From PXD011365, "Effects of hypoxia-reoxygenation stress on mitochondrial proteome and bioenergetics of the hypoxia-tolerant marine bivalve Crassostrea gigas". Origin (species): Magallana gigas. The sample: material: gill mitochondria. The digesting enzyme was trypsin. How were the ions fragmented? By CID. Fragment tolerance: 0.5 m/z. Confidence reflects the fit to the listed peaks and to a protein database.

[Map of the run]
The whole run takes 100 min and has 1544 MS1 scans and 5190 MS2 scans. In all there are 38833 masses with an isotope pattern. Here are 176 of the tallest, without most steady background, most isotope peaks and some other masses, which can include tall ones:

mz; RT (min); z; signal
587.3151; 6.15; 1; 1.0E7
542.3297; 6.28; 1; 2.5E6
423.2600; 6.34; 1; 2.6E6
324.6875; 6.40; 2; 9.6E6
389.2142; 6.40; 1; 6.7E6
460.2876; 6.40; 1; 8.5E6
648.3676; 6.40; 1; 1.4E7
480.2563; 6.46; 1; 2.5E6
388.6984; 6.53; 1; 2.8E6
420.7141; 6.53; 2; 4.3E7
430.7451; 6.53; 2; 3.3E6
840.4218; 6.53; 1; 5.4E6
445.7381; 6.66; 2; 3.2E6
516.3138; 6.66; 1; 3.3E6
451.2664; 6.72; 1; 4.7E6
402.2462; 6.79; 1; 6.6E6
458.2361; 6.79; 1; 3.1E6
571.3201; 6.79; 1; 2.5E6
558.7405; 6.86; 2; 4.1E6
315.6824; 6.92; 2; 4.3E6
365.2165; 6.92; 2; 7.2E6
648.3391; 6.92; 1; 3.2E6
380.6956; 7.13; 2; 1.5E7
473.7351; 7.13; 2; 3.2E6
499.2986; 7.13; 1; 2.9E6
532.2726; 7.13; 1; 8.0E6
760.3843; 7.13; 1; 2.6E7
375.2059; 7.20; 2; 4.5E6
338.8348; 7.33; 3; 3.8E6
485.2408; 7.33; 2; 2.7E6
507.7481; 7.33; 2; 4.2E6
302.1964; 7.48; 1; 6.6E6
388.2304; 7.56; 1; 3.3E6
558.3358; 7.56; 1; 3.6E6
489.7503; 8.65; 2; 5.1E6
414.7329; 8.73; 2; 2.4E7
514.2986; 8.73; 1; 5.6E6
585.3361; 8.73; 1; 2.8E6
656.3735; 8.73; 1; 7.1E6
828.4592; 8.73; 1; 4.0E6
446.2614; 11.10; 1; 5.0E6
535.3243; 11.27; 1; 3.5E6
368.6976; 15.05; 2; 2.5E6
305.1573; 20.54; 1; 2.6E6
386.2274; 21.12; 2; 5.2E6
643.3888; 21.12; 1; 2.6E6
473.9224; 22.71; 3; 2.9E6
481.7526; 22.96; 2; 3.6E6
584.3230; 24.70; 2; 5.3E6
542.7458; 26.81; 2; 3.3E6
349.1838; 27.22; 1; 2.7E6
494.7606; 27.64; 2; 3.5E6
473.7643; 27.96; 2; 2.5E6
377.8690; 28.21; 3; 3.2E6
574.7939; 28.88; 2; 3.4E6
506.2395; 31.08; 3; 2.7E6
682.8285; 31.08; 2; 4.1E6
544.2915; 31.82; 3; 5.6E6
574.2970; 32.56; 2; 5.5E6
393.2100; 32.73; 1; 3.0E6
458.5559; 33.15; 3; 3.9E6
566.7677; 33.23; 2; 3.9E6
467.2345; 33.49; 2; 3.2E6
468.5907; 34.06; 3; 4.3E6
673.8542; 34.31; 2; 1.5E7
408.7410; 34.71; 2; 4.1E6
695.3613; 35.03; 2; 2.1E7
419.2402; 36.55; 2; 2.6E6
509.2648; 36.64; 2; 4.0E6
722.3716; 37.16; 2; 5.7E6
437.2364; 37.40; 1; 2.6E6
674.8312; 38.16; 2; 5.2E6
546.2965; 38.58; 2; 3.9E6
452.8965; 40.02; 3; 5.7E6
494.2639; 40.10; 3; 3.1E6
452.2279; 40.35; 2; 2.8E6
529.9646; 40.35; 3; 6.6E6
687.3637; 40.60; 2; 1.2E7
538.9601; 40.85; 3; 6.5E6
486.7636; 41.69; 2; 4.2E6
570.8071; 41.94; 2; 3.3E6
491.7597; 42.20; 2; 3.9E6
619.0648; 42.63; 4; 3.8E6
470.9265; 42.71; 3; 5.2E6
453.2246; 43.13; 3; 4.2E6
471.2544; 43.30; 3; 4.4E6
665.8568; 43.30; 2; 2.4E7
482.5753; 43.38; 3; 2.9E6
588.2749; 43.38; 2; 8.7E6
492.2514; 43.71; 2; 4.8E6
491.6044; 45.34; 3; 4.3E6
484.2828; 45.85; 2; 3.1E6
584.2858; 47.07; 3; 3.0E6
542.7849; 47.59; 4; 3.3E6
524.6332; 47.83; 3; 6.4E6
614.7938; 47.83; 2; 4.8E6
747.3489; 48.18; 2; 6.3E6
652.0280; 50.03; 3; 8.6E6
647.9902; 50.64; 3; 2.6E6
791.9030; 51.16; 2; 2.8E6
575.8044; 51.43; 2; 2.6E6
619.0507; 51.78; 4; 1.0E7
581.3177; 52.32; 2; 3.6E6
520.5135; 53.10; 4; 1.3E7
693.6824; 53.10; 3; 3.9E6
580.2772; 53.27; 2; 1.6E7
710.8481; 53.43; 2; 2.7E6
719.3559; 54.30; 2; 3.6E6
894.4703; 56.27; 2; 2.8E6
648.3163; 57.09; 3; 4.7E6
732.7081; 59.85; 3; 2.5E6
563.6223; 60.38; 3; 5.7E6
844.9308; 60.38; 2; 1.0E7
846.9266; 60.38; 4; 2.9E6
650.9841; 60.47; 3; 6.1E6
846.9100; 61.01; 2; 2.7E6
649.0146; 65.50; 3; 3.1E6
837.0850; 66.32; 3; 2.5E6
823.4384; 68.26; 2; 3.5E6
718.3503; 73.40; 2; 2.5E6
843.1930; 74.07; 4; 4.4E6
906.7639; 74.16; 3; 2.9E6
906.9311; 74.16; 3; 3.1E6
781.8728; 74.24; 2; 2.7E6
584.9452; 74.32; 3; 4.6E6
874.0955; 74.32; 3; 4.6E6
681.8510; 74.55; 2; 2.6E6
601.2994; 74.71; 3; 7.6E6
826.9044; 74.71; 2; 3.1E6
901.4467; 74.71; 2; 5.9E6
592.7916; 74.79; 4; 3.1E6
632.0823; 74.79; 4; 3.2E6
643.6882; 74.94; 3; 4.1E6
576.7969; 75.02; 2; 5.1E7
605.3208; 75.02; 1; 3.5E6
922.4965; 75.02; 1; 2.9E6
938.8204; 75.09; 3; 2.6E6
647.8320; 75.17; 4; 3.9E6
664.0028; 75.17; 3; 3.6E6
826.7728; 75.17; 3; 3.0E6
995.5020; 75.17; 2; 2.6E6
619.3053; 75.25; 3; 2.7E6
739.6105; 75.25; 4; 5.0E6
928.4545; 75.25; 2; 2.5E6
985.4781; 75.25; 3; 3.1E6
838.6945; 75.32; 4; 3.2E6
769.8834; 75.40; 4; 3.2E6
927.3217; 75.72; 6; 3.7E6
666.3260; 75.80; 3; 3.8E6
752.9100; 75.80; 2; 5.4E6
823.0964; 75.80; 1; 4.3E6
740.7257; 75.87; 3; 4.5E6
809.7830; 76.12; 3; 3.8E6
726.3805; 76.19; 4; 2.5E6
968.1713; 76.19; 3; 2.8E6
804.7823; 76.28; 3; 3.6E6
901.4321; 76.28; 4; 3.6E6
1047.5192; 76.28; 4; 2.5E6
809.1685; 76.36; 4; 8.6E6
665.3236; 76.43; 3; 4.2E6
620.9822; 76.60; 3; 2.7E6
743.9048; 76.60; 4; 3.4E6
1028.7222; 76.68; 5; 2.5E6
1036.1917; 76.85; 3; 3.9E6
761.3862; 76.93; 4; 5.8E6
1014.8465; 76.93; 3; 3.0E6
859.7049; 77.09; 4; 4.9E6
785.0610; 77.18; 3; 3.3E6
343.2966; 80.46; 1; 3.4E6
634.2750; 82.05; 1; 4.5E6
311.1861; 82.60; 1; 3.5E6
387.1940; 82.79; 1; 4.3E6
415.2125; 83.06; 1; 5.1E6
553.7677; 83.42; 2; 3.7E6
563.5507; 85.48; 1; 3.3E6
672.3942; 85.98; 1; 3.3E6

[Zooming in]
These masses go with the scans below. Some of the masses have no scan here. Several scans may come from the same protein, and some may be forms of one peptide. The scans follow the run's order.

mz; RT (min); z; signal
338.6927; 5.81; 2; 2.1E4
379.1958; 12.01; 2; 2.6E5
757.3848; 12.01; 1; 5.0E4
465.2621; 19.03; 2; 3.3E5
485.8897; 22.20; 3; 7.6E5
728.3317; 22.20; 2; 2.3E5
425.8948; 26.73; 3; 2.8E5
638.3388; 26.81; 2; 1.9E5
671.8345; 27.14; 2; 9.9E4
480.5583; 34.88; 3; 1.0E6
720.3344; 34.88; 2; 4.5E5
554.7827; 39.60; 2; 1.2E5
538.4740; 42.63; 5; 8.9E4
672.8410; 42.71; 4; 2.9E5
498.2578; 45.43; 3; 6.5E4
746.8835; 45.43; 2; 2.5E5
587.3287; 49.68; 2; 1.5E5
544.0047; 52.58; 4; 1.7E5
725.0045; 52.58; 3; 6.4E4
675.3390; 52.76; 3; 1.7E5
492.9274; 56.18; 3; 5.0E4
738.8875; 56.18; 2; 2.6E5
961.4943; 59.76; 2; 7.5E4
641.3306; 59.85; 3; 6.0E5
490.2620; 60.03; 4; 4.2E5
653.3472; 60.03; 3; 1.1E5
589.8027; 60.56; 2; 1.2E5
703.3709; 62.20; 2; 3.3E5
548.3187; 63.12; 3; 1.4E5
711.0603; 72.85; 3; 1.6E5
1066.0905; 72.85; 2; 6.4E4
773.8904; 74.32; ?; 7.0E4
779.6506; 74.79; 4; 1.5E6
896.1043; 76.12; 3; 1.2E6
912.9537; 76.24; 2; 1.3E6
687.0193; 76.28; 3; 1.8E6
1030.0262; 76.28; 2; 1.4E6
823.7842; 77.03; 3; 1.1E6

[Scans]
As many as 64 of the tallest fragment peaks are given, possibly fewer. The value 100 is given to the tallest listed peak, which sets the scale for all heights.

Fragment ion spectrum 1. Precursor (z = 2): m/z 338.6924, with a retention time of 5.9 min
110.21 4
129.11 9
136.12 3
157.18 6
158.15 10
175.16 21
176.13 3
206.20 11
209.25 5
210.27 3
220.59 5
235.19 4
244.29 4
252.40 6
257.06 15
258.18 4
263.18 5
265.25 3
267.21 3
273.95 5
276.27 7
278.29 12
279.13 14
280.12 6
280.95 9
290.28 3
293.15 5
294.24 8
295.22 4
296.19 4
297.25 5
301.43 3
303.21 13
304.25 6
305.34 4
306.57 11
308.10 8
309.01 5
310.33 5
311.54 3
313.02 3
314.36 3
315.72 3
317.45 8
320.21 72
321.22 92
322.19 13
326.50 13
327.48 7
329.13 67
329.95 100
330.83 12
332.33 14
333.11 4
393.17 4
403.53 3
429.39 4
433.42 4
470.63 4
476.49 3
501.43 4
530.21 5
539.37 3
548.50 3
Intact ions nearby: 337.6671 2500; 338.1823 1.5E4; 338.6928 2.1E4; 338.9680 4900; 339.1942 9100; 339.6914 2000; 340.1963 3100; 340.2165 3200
Interpretation: none found

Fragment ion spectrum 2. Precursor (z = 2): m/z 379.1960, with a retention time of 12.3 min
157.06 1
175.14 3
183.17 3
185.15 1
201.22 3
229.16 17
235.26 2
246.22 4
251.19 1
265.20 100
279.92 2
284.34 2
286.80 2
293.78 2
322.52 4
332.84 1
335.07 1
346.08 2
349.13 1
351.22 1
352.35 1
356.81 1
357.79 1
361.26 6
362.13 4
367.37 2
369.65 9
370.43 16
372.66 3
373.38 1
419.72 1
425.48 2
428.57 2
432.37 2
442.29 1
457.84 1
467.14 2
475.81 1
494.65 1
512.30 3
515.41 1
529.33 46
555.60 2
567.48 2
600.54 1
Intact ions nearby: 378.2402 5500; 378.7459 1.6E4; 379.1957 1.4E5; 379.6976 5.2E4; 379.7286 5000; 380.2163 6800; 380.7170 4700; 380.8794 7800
Interpretation: LDPADAR [99%]
Identified fragments:
| m/z | ion |
|---|---|
| 175.14 | y1 |
| 201.22 | a2 |
| 229.16 | b2 |
| 246.22 | y2 |
| 265.20 | y5++ |
| 361.26 | y3 |
| 370.43 | precursor-H2O++ |
| 529.33 | y5 |

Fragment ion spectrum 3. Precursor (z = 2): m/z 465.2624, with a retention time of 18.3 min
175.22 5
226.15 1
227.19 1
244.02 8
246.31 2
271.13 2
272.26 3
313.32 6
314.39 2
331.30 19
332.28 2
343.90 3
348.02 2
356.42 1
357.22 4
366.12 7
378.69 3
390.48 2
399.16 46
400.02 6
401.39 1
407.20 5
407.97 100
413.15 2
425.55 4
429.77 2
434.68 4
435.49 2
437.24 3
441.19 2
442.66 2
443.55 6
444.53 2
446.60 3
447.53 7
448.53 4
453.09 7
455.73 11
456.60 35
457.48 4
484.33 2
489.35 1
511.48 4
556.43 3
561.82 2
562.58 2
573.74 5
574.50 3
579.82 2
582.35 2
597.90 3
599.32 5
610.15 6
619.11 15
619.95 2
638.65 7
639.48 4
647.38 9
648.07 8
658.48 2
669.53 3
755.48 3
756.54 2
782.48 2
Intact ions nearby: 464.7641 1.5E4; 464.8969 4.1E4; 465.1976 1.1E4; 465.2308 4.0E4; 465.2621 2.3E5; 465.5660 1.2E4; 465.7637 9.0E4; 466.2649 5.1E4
Interpretation: RTVNQSPK [30%]; DQLLERR [25%]
Another sequence also explains some of the peaks.
Identified fragments (best match):
| m/z | ion |
|---|---|
| 244.02 | y2 |
| 331.30 | y3 |
| 357.22 | b3 |
| 456.60 | precursor-H2O++ |
| 582.35 | b5-NH3 |
| 599.32 | b5 |

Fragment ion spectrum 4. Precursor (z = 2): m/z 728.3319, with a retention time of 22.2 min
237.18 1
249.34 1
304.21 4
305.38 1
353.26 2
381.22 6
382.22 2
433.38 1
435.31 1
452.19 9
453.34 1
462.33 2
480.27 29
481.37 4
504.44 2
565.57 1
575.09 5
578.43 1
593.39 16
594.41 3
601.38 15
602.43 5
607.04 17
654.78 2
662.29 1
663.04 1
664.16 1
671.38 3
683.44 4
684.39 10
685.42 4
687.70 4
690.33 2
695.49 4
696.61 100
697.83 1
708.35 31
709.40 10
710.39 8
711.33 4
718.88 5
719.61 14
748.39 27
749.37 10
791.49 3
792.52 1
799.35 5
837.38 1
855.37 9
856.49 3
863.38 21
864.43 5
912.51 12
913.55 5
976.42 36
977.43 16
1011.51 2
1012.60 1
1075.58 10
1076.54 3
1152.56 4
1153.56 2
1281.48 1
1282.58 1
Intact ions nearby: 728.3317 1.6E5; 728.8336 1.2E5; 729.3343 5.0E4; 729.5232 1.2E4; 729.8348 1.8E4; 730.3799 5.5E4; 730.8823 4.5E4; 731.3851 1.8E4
Interpretation: GGEHVIDM[Oxidation]PAEER [99%]
Identified fragments:
| m/z | ion |
|---|---|
| 304.21 | y2 |
| 381.22 | b4 |
| 382.22 | b4 isotope |
| 452.19 | a5 |
| 480.27 | b5 |
| 481.37 | b5 isotope |
| 504.44 | y4 |
| 593.39 | b6 |
| 594.41 | b6 isotope |
| 601.38 | y5 |
| 602.43 | y5 isotope |
| 607.04 | y10++ |
| 671.38 | y11++ |
| 690.33 | b7-H2O |
| 708.35 | b7 |
| 709.40 | b7 isotope |
| 719.61 | precursor-H2O++ |
| 748.39 | y6 |
| 749.37 | y6 isotope |
| 837.38 | b8-H2O |
| 855.37 | b8 |
| 856.49 | b8 isotope |
| 863.38 | y7 |
| 864.43 | y7 isotope |
| 976.42 | y8 |
| 977.43 | y8 isotope |
| 1075.58 | y9 |
| 1076.54 | y9 isotope |
| 1152.56 | b11 |
| 1153.56 | b11 isotope |

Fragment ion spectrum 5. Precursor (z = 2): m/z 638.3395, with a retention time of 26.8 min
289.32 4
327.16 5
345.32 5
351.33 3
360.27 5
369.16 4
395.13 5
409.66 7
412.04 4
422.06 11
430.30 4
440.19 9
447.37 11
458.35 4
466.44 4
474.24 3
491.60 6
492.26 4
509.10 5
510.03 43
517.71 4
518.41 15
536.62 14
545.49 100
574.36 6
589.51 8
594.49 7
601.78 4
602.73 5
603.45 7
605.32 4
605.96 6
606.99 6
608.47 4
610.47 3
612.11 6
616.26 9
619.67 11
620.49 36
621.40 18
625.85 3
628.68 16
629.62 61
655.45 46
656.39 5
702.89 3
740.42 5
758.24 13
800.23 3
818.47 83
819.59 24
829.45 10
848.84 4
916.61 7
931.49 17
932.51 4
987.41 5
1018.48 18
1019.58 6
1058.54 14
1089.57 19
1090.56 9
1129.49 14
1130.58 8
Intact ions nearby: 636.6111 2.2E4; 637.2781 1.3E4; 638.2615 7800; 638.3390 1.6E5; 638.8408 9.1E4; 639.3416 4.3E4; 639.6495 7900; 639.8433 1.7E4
Interpretation: SVASLYHASAAAK [99%]
Identified fragments:
| m/z | ion |
|---|---|
| 289.32 | y3 |
| 327.16 | b4-H2O |
| 345.32 | b4 |
| 360.27 | y4 |
| 440.19 | b5-H2O |
| 447.37 | y5 |
| 458.35 | b5 |
| 466.44 | y9++ |
| 510.03 | y10++ |
| 518.41 | y6 |
| 545.49 | y11++ |
| 603.45 | b6-H2O |
| 629.62 | precursor-H2O++ |
| 655.45 | y7 |
| 656.39 | y7 isotope |
| 740.42 | b7-H2O |
| 758.24 | b7 |
| 818.47 | y8 |
| 819.59 | y8 isotope |
| 829.45 | b8 |
| 916.61 | b9 |
| 931.49 | y9 |
| 932.51 | y9 isotope |
| 987.41 | b10 |
| 1018.48 | y10 |
| 1019.58 | y10 isotope |
| 1058.54 | b11 |
| 1089.57 | y11 |
| 1090.56 | y11 isotope |
| 1129.49 | b12 |
| 1130.58 | b12 isotope |

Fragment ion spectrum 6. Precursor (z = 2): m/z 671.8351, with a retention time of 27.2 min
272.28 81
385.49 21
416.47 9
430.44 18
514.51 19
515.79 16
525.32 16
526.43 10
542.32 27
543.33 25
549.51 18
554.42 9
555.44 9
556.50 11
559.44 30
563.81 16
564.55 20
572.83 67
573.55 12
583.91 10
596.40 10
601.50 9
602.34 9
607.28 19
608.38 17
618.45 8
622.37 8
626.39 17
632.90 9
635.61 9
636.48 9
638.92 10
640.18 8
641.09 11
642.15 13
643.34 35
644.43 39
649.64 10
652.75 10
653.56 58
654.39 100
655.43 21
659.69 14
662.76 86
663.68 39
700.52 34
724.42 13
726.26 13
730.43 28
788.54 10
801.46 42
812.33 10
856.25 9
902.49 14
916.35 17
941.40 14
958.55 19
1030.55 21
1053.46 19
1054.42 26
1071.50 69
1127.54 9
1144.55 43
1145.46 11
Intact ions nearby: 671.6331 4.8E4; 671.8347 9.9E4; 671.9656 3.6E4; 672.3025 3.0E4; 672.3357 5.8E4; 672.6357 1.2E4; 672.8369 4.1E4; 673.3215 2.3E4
Interpretation: VVNNDTGEEIPR [99%]
Identified fragments:
| m/z | ion |
|---|---|
| 272.28 | y2 |
| 385.49 | y3 |
| 514.51 | y4 |
| 515.79 | y9++ |
| 525.32 | b5-NH3 |
| 542.32 | b5 |
| 572.83 | y10++ |
| 622.37 | y11++ |
| 626.39 | y5-NH3 or b6-NH3 |
| 643.34 | y5 or b6 |
| 662.76 | precursor-H2O++ |
| 700.52 | y6 |
| 801.46 | y7 |
| 812.33 | b8-NH3 |
| 916.35 | y8 |
| 941.40 | b9-NH3 |
| 958.55 | b9 |
| 1030.55 | y9 |
| 1053.46 | b10-H2O |
| 1071.50 | b10 |
| 1127.54 | y10-NH3 |
| 1144.55 | y10 |
| 1145.46 | y10 isotope |

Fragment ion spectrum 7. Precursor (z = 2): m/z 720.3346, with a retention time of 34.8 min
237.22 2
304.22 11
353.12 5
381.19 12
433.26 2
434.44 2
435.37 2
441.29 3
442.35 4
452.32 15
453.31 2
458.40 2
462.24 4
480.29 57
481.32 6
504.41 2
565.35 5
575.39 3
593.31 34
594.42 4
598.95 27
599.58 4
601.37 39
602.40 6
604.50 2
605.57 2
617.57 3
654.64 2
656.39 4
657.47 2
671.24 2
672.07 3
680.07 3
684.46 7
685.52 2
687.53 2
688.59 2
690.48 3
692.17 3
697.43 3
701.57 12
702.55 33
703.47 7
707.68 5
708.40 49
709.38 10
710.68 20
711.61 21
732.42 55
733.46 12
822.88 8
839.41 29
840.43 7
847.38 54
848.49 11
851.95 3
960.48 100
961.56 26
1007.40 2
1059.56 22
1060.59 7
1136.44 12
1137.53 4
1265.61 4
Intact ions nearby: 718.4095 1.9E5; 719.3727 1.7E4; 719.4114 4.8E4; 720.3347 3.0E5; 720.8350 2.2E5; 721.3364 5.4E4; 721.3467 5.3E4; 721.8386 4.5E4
Compared with scan 4, the neutral mass is about 15.99 Da lighter. Recurring here: that scan's b4, b5, b6, b7, y2 and y5. Moved by the same mass: that scan's b8 to 839.41, b11 to 1136.44, y6 to 732.42, y7 to 847.38, y8 to 960.48.
Interpretation: GGEHVIDMPAEER [99%]
Identified fragments:
| m/z | ion |
|---|---|
| 304.22 | y2 |
| 353.12 | a4 |
| 381.19 | b4 |
| 433.26 | y3 |
| 452.32 | a5 |
| 462.24 | b5-H2O |
| 480.29 | b5 |
| 481.32 | b5 isotope |
| 565.35 | a6 |
| 575.39 | b6-H2O |
| 593.31 | b6 |
| 594.42 | b6 isotope |
| 598.95 | y10++ |
| 601.37 | y5 |
| 602.40 | y5 isotope |
| 690.48 | b7-H2O |
| 708.40 | b7 |
| 709.38 | b7 isotope |
| 711.61 | precursor-H2O++ |
| 732.42 | y6 |
| 733.46 | y6 isotope |
| 839.41 | b8 |
| 840.43 | b8 isotope |
| 847.38 | y7 |
| 848.49 | y7 isotope |
| 960.48 | y8 |
| 961.56 | y8 isotope |
| 1007.40 | b10 |
| 1059.56 | y9 |
| 1060.59 | y9 isotope |
| 1136.44 | b11 |
| 1137.53 | b11 isotope |
| 1265.61 | b12 |

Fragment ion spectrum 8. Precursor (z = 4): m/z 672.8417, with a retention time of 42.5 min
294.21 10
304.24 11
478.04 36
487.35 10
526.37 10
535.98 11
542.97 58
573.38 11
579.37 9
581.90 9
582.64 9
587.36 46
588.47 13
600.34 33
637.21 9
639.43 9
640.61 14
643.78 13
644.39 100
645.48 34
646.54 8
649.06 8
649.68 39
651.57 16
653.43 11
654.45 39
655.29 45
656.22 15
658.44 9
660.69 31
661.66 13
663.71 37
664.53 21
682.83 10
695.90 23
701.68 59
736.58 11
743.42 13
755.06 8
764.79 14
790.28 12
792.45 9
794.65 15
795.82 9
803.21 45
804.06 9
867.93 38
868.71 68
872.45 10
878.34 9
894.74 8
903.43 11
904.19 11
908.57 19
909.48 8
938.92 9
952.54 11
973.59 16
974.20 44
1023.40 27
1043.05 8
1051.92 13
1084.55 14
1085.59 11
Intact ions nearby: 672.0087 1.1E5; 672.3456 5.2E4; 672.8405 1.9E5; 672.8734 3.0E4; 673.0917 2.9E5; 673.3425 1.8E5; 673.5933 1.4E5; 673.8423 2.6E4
Interpretation: KIHNLADYEPNKPVDPNVGPADER [90%]
Identified fragments:
| m/z | ion |
|---|---|
| 304.24 | y2 |
| 478.04 | y9++ or b8++ |
| 542.97 | b9++ |
| 587.36 | y5 |
| 588.47 | y5 isotope |
| 644.39 | y6 |
| 645.48 | y6 isotope |
| 649.68 | b17+++ |
| 701.68 | b19+++ |
| 743.42 | y7 |
| 792.45 | b7 |
| 803.21 | y15++ |
| 973.59 | b17++ |
| 1023.40 | b18++ |
| 1051.92 | b19++ |
| 1084.55 | b9 |
| 1085.59 | b9 isotope |

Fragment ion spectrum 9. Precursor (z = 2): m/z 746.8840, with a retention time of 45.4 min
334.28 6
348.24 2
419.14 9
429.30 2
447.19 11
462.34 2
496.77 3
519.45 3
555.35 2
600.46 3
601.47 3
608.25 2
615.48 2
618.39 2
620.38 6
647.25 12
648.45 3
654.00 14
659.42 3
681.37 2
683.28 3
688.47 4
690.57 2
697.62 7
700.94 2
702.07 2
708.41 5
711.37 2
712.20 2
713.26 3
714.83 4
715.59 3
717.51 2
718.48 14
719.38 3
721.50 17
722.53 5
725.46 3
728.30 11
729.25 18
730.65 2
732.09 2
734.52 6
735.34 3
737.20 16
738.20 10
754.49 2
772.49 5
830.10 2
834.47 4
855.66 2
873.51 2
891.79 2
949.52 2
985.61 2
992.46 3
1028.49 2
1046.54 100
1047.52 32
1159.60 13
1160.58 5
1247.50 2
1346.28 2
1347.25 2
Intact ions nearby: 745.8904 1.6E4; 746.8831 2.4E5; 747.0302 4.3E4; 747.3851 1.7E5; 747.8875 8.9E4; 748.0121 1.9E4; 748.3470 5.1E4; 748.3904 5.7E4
Interpretation: VSM[Oxidation]LPDITTGSEVK [99%]
Identified fragments:
| m/z | ion |
|---|---|
| 334.28 | b3 |
| 419.14 | a4 |
| 429.30 | b4-H2O |
| 447.19 | b4 |
| 462.34 | y4 |
| 519.45 | y5 |
| 620.38 | y6 |
| 654.00 | y12++ |
| 659.42 | b6 |
| 697.62 | y13++ |
| 721.50 | y7 |
| 722.53 | y7 isotope |
| 754.49 | b7-H2O |
| 772.49 | b7 |
| 834.47 | y8 |
| 873.51 | b8 |
| 1028.49 | y10-H2O |
| 1046.54 | y10 |
| 1047.52 | y10 isotope |
| 1159.60 | y11 |
| 1160.58 | y11 isotope |
| 1247.50 | b12 |

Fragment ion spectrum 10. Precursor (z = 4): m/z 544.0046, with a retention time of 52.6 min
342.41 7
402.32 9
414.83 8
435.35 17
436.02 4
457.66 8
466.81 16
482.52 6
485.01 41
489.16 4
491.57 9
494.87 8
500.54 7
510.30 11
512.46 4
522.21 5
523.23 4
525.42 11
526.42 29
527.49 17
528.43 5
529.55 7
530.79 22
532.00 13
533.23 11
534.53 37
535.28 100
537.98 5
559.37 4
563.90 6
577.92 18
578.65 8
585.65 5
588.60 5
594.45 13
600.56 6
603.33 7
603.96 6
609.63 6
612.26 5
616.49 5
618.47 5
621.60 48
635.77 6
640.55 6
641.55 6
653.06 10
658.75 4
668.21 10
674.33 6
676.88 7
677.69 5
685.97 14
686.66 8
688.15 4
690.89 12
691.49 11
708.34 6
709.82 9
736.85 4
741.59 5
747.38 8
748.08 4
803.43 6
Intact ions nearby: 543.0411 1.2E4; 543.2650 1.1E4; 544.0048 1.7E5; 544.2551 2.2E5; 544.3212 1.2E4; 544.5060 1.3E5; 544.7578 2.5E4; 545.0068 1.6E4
Interpretation: GKDEEDEESSVVGEFKGGFK [90%]
Identified fragments:
| m/z | ion |
|---|---|
| 414.83 | y12+++ |
| 435.35 | y8++ |
| 466.81 | b8++ |
| 485.01 | y9++ |
| 510.30 | b9++ |
| 534.53 | y10++ |
| 559.37 | b5 |
| 577.92 | y11++ |
| 594.45 | b11-H2O++ |
| 621.60 | y12++ |
| 653.06 | b12++ |
| 674.33 | b6 |
| 685.97 | y13++ |
| 803.43 | b7 |

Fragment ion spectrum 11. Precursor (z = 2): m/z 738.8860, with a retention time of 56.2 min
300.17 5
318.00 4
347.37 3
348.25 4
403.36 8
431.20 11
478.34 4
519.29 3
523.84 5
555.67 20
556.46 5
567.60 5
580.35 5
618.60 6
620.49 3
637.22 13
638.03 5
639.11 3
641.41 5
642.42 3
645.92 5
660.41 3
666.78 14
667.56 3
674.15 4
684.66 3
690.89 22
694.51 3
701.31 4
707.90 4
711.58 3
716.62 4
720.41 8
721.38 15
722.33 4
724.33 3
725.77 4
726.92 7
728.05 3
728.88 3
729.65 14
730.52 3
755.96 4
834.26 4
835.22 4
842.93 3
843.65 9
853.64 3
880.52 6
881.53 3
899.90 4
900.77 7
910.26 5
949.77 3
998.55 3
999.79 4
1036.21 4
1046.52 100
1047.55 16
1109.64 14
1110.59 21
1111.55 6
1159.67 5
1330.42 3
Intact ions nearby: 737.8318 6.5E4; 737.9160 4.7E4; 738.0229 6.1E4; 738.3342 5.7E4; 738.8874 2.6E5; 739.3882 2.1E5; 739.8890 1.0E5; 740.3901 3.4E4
Against scan 9, this peptide measures about 16.00 Da lighter. The peaks in common include scan 9's y5, y6, y7, y10 and y11. Shifted by that mass, divided by the ion's charge: that scan's b3 to 318.00, b4 to 431.20, y12++ to 645.92.
Interpretation: VSMLPDITTGSEVK [99%]
Identified fragments:
| m/z | ion |
|---|---|
| 300.17 | b3-H2O |
| 318.00 | b3 |
| 403.36 | a4 |
| 431.20 | b4 |
| 519.29 | y5 |
| 523.84 | y10++ |
| 580.35 | y11++ |
| 620.49 | y6 |
| 645.92 | y12++ |
| 721.38 | y7 |
| 722.33 | y7 isotope |
| 729.65 | precursor-H2O++ |
| 1046.52 | y10 |
| 1047.55 | y10 isotope |
| 1159.67 | y11 |

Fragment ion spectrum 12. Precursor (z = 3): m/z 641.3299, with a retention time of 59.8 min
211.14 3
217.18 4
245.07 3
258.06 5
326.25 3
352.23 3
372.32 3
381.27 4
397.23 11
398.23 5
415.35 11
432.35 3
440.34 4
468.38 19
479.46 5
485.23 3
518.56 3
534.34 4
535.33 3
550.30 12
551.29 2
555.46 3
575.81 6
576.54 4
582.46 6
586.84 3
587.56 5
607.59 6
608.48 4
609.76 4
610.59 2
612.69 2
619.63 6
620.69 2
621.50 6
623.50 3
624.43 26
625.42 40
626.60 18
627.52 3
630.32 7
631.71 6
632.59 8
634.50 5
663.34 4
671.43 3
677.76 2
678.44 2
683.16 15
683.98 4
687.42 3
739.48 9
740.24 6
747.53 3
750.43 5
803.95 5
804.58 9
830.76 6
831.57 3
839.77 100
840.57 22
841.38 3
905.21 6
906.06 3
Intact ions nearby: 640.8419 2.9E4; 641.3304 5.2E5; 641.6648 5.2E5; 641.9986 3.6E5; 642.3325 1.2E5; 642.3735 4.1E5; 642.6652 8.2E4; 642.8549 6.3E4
Interpretation: LMAELLTDRESIASNMK [99%]
Identified fragments:
| m/z | ion |
|---|---|
| 217.18 | a2 |
| 245.07 | b2 |
| 550.30 | y5 |
| 551.29 | y5 isotope |
| 663.34 | y6 |
| 671.43 | b6 |
| 683.16 | y12++ |
| 739.48 | y13++ |
| 750.43 | y7 |
| 839.77 | y15++ |

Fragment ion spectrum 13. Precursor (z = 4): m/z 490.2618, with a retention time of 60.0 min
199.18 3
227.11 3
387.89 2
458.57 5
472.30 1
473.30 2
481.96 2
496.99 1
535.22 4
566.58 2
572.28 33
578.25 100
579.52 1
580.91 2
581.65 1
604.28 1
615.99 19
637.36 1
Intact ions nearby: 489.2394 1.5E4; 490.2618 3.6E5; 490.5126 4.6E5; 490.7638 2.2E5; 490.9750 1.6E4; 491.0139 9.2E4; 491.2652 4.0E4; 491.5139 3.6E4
Interpretation: LLEDDVIEKEGEKWVR [99%]
Identified fragments:
| m/z | ion |
|---|---|
| 199.18 | a2 |
| 227.11 | b2 |
| 458.57 | y11+++ |
| 535.22 | y13+++ |
| 578.25 | y14+++ |
| 615.99 | y15+++ |

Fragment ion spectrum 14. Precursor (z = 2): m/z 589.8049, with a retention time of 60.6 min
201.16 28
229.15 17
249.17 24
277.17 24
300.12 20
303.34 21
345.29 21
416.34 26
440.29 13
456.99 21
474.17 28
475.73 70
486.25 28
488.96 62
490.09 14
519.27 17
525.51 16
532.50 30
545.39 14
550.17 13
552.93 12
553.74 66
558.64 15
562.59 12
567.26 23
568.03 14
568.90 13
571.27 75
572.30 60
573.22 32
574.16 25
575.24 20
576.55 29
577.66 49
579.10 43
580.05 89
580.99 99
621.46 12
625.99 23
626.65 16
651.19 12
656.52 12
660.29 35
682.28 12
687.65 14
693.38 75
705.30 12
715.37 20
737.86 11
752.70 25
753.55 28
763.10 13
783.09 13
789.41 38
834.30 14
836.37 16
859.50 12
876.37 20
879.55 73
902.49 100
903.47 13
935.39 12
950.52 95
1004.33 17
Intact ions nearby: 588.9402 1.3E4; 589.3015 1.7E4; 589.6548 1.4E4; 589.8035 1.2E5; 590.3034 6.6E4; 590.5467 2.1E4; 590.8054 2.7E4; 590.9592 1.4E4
Interpretation: DIAWNYLQR [99%]
Identified fragments:
| m/z | ion |
|---|---|
| 201.16 | a2 |
| 229.15 | b2 |
| 300.12 | b3 |
| 303.34 | y2 |
| 416.34 | y3 |
| 440.29 | y6++ |
| 475.73 | y7++ |
| 486.25 | b4 |
| 532.50 | y8++ |
| 580.99 | precursor-H2O++ |
| 693.38 | y5 |
| 859.50 | b7-NH3 |
| 876.37 | b7 |
| 879.55 | y6 |
| 950.52 | y7 |

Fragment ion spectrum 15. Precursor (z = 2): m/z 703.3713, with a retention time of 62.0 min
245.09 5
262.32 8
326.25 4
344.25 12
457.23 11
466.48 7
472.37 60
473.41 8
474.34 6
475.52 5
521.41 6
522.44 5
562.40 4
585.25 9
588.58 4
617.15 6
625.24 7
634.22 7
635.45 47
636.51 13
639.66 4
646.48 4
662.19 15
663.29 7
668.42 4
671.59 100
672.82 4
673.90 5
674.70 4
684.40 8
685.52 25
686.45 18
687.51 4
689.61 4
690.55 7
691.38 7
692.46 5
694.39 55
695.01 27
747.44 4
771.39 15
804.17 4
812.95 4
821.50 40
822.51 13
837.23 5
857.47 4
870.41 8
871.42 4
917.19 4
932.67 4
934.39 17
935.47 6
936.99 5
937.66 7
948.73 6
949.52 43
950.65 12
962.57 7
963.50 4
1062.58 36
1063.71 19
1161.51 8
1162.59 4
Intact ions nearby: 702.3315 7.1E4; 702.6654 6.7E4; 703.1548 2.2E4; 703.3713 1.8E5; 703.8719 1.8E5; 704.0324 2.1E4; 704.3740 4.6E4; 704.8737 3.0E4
Interpretation: M[Oxidation]PVLQWYPISR [99%]
Identified fragments:
| m/z | ion |
|---|---|
| 262.32 | y2 |
| 326.25 | b3-H2O |
| 344.25 | b3 |
| 457.23 | b4 |
| 472.37 | y4 |
| 473.41 | y4 isotope |
| 585.25 | b5 |
| 635.45 | y5 |
| 636.51 | y5 isotope |
| 694.39 | precursor-H2O++ |
| 771.39 | b6 |
| 821.50 | y6 |
| 822.51 | y6 isotope |
| 934.39 | b7 |
| 935.47 | b7 isotope |
| 949.52 | y7 |
| 950.65 | y7 isotope |
| 1062.58 | y8 |
| 1063.71 | y8 isotope |
| 1161.51 | y9 |
| 1162.59 | y9 isotope |

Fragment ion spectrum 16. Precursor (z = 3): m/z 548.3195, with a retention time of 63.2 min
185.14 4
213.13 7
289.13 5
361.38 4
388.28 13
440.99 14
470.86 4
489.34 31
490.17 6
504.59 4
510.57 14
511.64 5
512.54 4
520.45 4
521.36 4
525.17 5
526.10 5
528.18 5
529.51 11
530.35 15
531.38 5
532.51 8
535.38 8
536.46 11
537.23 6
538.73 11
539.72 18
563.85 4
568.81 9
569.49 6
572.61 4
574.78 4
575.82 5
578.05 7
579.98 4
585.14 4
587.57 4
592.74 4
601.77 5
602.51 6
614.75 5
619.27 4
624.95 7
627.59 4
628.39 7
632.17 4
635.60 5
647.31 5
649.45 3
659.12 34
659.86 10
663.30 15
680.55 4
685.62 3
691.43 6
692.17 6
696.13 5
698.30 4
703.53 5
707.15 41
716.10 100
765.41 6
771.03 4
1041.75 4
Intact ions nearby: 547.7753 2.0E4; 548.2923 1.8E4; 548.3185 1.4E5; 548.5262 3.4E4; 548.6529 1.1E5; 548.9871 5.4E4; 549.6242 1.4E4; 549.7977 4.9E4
Interpretation: IVDLEKLETITVNR [99%]
Identified fragments:
| m/z | ion |
|---|---|
| 185.14 | a2 |
| 213.13 | b2 |
| 289.13 | y2 |
| 388.28 | y3 |
| 440.99 | b4 |
| 470.86 | b8++ |
| 489.34 | y4 |
| 490.17 | y4 isotope |
| 521.36 | b9++ |
| 568.81 | b10-H2O++ |
| 578.05 | b10++ |
| 628.39 | b11++ |
| 698.30 | b6 |
| 703.53 | y6 |
| 707.15 | y12-H2O++ |
| 716.10 | y12++ |
| 765.41 | y13++ |

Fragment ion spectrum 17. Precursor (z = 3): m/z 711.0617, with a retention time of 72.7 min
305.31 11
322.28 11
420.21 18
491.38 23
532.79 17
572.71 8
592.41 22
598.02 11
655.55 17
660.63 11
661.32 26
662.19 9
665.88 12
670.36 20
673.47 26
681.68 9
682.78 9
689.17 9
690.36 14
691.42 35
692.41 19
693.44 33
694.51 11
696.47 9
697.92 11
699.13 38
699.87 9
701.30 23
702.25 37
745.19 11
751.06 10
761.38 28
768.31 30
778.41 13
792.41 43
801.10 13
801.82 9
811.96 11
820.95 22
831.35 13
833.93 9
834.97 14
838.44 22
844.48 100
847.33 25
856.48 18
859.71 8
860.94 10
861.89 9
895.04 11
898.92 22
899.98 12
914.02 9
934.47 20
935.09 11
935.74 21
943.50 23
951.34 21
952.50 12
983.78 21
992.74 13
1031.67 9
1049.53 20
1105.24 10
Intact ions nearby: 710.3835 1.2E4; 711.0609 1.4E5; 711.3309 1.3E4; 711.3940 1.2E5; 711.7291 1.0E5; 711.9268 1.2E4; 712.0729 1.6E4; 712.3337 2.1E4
Interpretation: VQVTNLLGGSIGSLTVTADSAK [99%]
Identified fragments:
| m/z | ion |
|---|---|
| 305.31 | y3 |
| 420.21 | y4 |
| 491.38 | y5 |
| 592.41 | y6 |
| 655.55 | b6 |
| 670.36 | b14++ |
| 691.42 | y7 |
| 692.41 | y7 isotope |
| 792.41 | y8 |
| 820.95 | b17++ |
| 856.48 | b18++ |
| 914.02 | b19++ |
| 992.74 | y10 |
| 1049.53 | y11 |

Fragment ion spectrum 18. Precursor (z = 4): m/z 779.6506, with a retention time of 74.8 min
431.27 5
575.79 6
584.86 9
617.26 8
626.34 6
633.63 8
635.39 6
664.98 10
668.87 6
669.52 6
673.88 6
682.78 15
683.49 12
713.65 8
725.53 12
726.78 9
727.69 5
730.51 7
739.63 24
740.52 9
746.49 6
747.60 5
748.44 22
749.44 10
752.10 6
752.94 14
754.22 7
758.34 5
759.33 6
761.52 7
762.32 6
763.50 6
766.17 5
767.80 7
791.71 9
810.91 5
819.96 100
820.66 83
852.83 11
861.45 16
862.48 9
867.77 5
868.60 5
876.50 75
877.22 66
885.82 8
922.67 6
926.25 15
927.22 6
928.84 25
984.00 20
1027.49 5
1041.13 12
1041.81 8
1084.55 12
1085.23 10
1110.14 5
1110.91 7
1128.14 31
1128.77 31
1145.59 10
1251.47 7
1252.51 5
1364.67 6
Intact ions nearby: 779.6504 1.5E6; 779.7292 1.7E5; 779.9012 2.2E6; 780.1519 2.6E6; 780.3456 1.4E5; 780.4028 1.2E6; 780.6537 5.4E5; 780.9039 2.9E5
Interpretation: IKDYDIISSDDVIGETTIDLENRYLSK [90%]
Identified fragments:
| m/z | ion |
|---|---|
| 431.27 | b7++ |
| 575.79 | b10++ |
| 584.86 | y15+++ |
| 617.26 | b5-H2O |
| 635.39 | b5 |
| 682.78 | b12++ |
| 739.63 | b13++ |
| 748.44 | b6 |
| 749.44 | b6 isotope |
| 763.50 | y6-NH3 |
| 767.80 | b14++ |
| 791.71 | y13++ |
| 819.96 | y14++ |
| 861.45 | b7 |
| 862.48 | b7 isotope |
| 876.50 | y15++ |
| 926.25 | y16++ |
| 984.00 | y17++ |
| 1041.13 | y18++ |
| 1084.55 | y19++ |
| 1128.14 | y20++ |
| 1364.67 | b12 |

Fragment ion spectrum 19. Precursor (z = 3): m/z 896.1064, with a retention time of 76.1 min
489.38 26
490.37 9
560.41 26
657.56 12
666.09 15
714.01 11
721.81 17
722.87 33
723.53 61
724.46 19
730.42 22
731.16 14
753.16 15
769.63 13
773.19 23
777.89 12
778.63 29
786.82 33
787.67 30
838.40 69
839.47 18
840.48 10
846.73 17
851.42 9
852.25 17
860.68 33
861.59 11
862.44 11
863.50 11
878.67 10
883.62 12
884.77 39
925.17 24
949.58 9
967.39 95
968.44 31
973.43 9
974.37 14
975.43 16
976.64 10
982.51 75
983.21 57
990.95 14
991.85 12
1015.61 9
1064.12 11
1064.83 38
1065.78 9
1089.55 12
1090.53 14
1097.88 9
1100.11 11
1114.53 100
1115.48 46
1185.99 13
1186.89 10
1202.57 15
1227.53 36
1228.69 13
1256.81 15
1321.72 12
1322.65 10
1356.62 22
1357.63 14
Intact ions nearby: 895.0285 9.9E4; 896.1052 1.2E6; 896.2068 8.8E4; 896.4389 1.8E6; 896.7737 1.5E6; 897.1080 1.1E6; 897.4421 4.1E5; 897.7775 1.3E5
Interpretation: [Acetyl]-GSEDKFRINLQELFEDYAWQR [99%]
Identified fragments:
| m/z | ion |
|---|---|
| 489.38 | y3 |
| 490.37 | y3 isotope |
| 560.41 | y4 |
| 666.09 | b11++ |
| 723.53 | y5 |
| 724.46 | y5 isotope |
| 730.42 | b12++ |
| 786.82 | b13++ |
| 838.40 | y6 |
| 839.47 | y6 isotope |
| 860.68 | b14++ |
| 925.17 | b15++ |
| 967.39 | y7 |
| 968.44 | y7 isotope |
| 975.43 | b8 |
| 982.51 | b16++ |
| 990.95 | y15++ |
| 1064.12 | b17++ |
| 1064.83 | y16++ |
| 1089.55 | b9 |
| 1114.53 | y8 |
| 1115.48 | y8 isotope |
| 1185.99 | y18++ |
| 1202.57 | b10 |
| 1227.53 | y9 |
| 1228.69 | y9 isotope |
| 1256.81 | b20++ |
| 1356.62 | y10 |
| 1357.63 | y10 isotope |

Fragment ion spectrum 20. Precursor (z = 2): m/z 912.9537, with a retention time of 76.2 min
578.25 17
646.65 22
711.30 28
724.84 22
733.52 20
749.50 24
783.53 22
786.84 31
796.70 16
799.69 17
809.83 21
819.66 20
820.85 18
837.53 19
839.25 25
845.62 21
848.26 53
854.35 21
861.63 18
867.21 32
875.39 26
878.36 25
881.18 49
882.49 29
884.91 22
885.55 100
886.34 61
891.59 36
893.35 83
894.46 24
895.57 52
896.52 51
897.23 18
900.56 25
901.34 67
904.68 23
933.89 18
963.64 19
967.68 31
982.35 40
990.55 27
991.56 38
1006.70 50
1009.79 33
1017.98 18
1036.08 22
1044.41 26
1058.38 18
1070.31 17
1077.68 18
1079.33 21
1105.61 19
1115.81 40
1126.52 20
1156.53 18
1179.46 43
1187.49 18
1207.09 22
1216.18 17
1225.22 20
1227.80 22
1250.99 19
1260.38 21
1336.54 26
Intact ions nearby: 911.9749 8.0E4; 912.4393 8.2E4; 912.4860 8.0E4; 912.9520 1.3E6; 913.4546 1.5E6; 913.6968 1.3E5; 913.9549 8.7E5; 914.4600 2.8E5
Interpretation: INLQELFEDYAWQR [55%]; PHSWGPGDGIPHQQRR [5%]
Another sequence also explains some of the peaks.
Identified fragments (best match):
| m/z | ion |
|---|---|
| 711.30 | b6 |
| 1336.54 | b11 |

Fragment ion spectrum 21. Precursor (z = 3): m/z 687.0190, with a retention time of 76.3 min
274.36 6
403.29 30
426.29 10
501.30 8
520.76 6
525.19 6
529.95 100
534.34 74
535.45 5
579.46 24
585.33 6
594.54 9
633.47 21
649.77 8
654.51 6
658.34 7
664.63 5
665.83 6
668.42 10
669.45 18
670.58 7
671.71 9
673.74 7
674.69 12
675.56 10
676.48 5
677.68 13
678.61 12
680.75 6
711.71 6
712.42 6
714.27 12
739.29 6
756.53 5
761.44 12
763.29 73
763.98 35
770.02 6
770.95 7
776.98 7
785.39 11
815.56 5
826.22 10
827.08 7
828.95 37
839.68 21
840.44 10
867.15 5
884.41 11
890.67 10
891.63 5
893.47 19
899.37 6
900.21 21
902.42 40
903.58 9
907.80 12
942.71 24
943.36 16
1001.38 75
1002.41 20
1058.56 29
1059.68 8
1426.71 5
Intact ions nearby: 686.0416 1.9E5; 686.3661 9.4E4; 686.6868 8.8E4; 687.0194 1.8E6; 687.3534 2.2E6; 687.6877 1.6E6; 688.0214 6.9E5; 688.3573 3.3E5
Interpretation: FIFPFSYVPAEQVMEVR [99%]
Identified fragments:
| m/z | ion |
|---|---|
| 274.36 | y2 |
| 403.29 | y3 |
| 501.30 | b8++ |
| 520.76 | y9-H2O++ |
| 529.95 | y9++ |
| 534.34 | y4 |
| 535.45 | y4 isotope |
| 579.46 | y10++ |
| 585.33 | b10++ |
| 633.47 | y5 |
| 649.77 | b11++ |
| 714.27 | b12++ |
| 739.29 | b6 |
| 761.44 | y6 |
| 763.29 | b13++ |
| 828.95 | b14++ |
| 884.41 | b15-H2O++ or b7-H2O |
| 893.47 | b15++ |
| 900.21 | y15++ |
| 902.42 | b7 |
| 903.58 | b7 isotope |
| 1001.38 | b8 |
| 1002.41 | b8 isotope |
| 1058.56 | y9 |
| 1059.68 | y9 isotope |
| 1426.71 | b12 |

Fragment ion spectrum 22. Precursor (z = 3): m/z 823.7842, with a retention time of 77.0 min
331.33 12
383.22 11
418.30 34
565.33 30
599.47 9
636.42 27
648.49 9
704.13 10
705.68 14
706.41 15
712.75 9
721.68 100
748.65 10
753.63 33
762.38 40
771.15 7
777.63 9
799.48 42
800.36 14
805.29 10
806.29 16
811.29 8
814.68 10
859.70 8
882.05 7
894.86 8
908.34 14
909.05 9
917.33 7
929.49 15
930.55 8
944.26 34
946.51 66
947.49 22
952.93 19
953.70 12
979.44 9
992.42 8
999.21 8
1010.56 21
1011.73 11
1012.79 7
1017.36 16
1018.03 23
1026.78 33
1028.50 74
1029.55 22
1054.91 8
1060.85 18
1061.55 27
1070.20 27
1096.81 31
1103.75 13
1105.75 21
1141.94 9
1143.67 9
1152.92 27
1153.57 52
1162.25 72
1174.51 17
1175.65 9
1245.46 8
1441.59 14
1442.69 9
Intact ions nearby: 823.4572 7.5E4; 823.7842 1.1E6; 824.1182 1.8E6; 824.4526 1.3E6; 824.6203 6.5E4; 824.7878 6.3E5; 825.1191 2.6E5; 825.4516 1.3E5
Interpretation: VLSDAIKDSVPVADIFYAFSALK [99%]
Identified fragments:
| m/z | ion |
|---|---|
| 331.33 | y3 |
| 418.30 | y4 |
| 565.33 | y5 |
| 599.47 | b6 |
| 636.42 | y6 |
| 648.49 | b13++ |
| 721.68 | y13++ |
| 762.38 | b15++ |
| 771.15 | y14++ |
| 799.48 | y7 |
| 800.36 | y7 isotope |
| 814.68 | y15++ |
| 917.33 | b17++ |
| 929.49 | b9 |
| 930.55 | b9 isotope |
| 944.26 | b18-H2O++ |
| 946.51 | y8 |
| 947.49 | y8 isotope |
| 952.93 | b18++ |
| 992.42 | y18++ |
| 1010.56 | b10-H2O |
| 1011.73 | b10-H2O isotope |
| 1018.03 | b19-NH3++ or b19-H2O++ |
| 1026.78 | b19++ |
| 1028.50 | b10 or y19++ |
| 1061.55 | b20-NH3++ or b20-H2O++ |
| 1070.20 | b20++ |
| 1096.81 | b21-H2O++ |
| 1105.75 | b21++ |
| 1153.57 | b22-H2O++ or b22-NH3++ |
| 1162.25 | b22++ |
| 1174.51 | y10 |
| 1175.65 | y10 isotope |
| 1245.46 | y11 |

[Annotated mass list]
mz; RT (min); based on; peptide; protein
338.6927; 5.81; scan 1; unassigned; -
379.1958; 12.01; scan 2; LDPADAR; C2 domain-containing protein (A0A8W8J0S9)
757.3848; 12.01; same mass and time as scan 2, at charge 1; LDPADAR; C2 domain-containing protein (A0A8W8J0S9)
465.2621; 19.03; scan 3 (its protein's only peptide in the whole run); RTVNQSPK (only a guess); Peptidase M14 domain-containing protein (A0A8W8IHP6), if the peptide is right (rests on one peptide)
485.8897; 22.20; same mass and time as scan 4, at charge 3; GGEHVIDM[Oxidation]PAEER; C2 domain-containing protein (A0A8W8J0S9)
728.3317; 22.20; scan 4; GGEHVIDM[Oxidation]PAEER; C2 domain-containing protein (A0A8W8J0S9)
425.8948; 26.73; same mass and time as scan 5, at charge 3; SVASLYHASAAAK; Dolichyl-diphosphooligosaccharide--protein glycosyltransferase subunit 2 (K1QHM2)
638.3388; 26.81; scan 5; SVASLYHASAAAK; Dolichyl-diphosphooligosaccharide--protein glycosyltransferase subunit 2 (K1QHM2)
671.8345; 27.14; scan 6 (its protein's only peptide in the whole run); VVNNDTGEEIPR; Calpain-7-like protein (K1QU20) (rests on one peptide)
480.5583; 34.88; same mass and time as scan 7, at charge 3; GGEHVIDMPAEER; C2 domain-containing protein (A0A8W8J0S9)
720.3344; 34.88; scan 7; GGEHVIDMPAEER; C2 domain-containing protein (A0A8W8J0S9)
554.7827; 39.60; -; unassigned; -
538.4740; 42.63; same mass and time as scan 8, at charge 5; KIHNLADYEPNKPVDPNVGPADER; C2 domain-containing protein (A0A8W8J0S9)
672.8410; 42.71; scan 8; KIHNLADYEPNKPVDPNVGPADER; C2 domain-containing protein (A0A8W8J0S9)
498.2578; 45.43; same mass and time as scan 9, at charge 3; VSM[Oxidation]LPDITTGSEVK; C2 domain-containing protein (A0A8W8J0S9)
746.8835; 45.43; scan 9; VSM[Oxidation]LPDITTGSEVK; C2 domain-containing protein (A0A8W8J0S9)
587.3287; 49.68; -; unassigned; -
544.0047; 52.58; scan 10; GKDEEDEESSVVGEFKGGFK; C2 domain-containing protein (A0A8W8J0S9)
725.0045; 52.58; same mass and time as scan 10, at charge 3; GKDEEDEESSVVGEFKGGFK; C2 domain-containing protein (A0A8W8J0S9)
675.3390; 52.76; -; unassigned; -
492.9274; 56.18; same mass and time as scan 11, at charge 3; VSMLPDITTGSEVK; C2 domain-containing protein (A0A8W8J0S9)
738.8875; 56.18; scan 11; VSMLPDITTGSEVK; C2 domain-containing protein (A0A8W8J0S9)
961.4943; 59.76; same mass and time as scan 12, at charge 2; LMAELLTDRESIASNMK; Mechanosensory protein 2 (K1Q525)
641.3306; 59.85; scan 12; LMAELLTDRESIASNMK; Mechanosensory protein 2 (K1Q525)
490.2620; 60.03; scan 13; LLEDDVIEKEGEKWVR; General transcription factor 3C polypeptide 1 (K1R465)
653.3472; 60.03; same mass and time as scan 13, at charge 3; LLEDDVIEKEGEKWVR; General transcription factor 3C polypeptide 1 (K1R465)
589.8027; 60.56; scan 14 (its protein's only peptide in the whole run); DIAWNYLQR; Aminopeptidase (A0A8W8J4P5) (rests on one peptide)
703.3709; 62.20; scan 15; M[Oxidation]PVLQWYPISR; C2 domain-containing protein (A0A8W8J0S9)
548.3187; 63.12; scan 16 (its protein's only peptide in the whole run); IVDLEKLETITVNR; Cilia-and flagella-associated protein 44 (A0A8W8KXQ6) (rests on one peptide)
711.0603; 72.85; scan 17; VQVTNLLGGSIGSLTVTADSAK; Dolichyl-diphosphooligosaccharide--protein glycosyltransferase subunit 2 (K1QHM2)
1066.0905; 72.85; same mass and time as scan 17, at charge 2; VQVTNLLGGSIGSLTVTADSAK; Dolichyl-diphosphooligosaccharide--protein glycosyltransferase subunit 2 (K1QHM2)
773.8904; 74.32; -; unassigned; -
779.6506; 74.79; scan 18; IKDYDIISSDDVIGETTIDLENRYLSK; C2 domain-containing protein (A0A8W8J0S9)
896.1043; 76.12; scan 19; [Acetyl]-GSEDKFRINLQELFEDYAWQR; Uncharacterized protein (K1QRY9)
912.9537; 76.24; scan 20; INLQELFEDYAWQR (uncertain); Uncharacterized protein (K1QRY9), if the peptide is right
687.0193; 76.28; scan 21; FIFPFSYVPAEQVMEVR; C2 domain-containing protein (A0A8W8J0S9)
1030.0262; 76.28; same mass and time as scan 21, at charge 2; FIFPFSYVPAEQVMEVR; C2 domain-containing protein (A0A8W8J0S9)
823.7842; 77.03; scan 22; VLSDAIKDSVPVADIFYAFSALK; Dolichyl-diphosphooligosaccharide--protein glycosyltransferase subunit 2 (K1QHM2)

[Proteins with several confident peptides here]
- Scans 2, 4, 7, 8, 9, 10, 11, 15, 18 and 21: 8 peptides of C2 domain-containing protein (A0A8W8J0S9, Magallana gigas). These scans cover residues 1290-1307, 1486-1498, 1586-1605, 1702-1728, 1782-1805, 1926-1942 and 1999-2012 of its 2135 residues.
- Scans 5, 17 and 22: 3 peptides of Dolichyl-diphosphooligosaccharide--protein glycosyltransferase subunit 2 (CGI_10009177, K1QHM2, Magallana gigas). These scans cover residues 83-95, 110-132 and 316-337 of its 706 residues.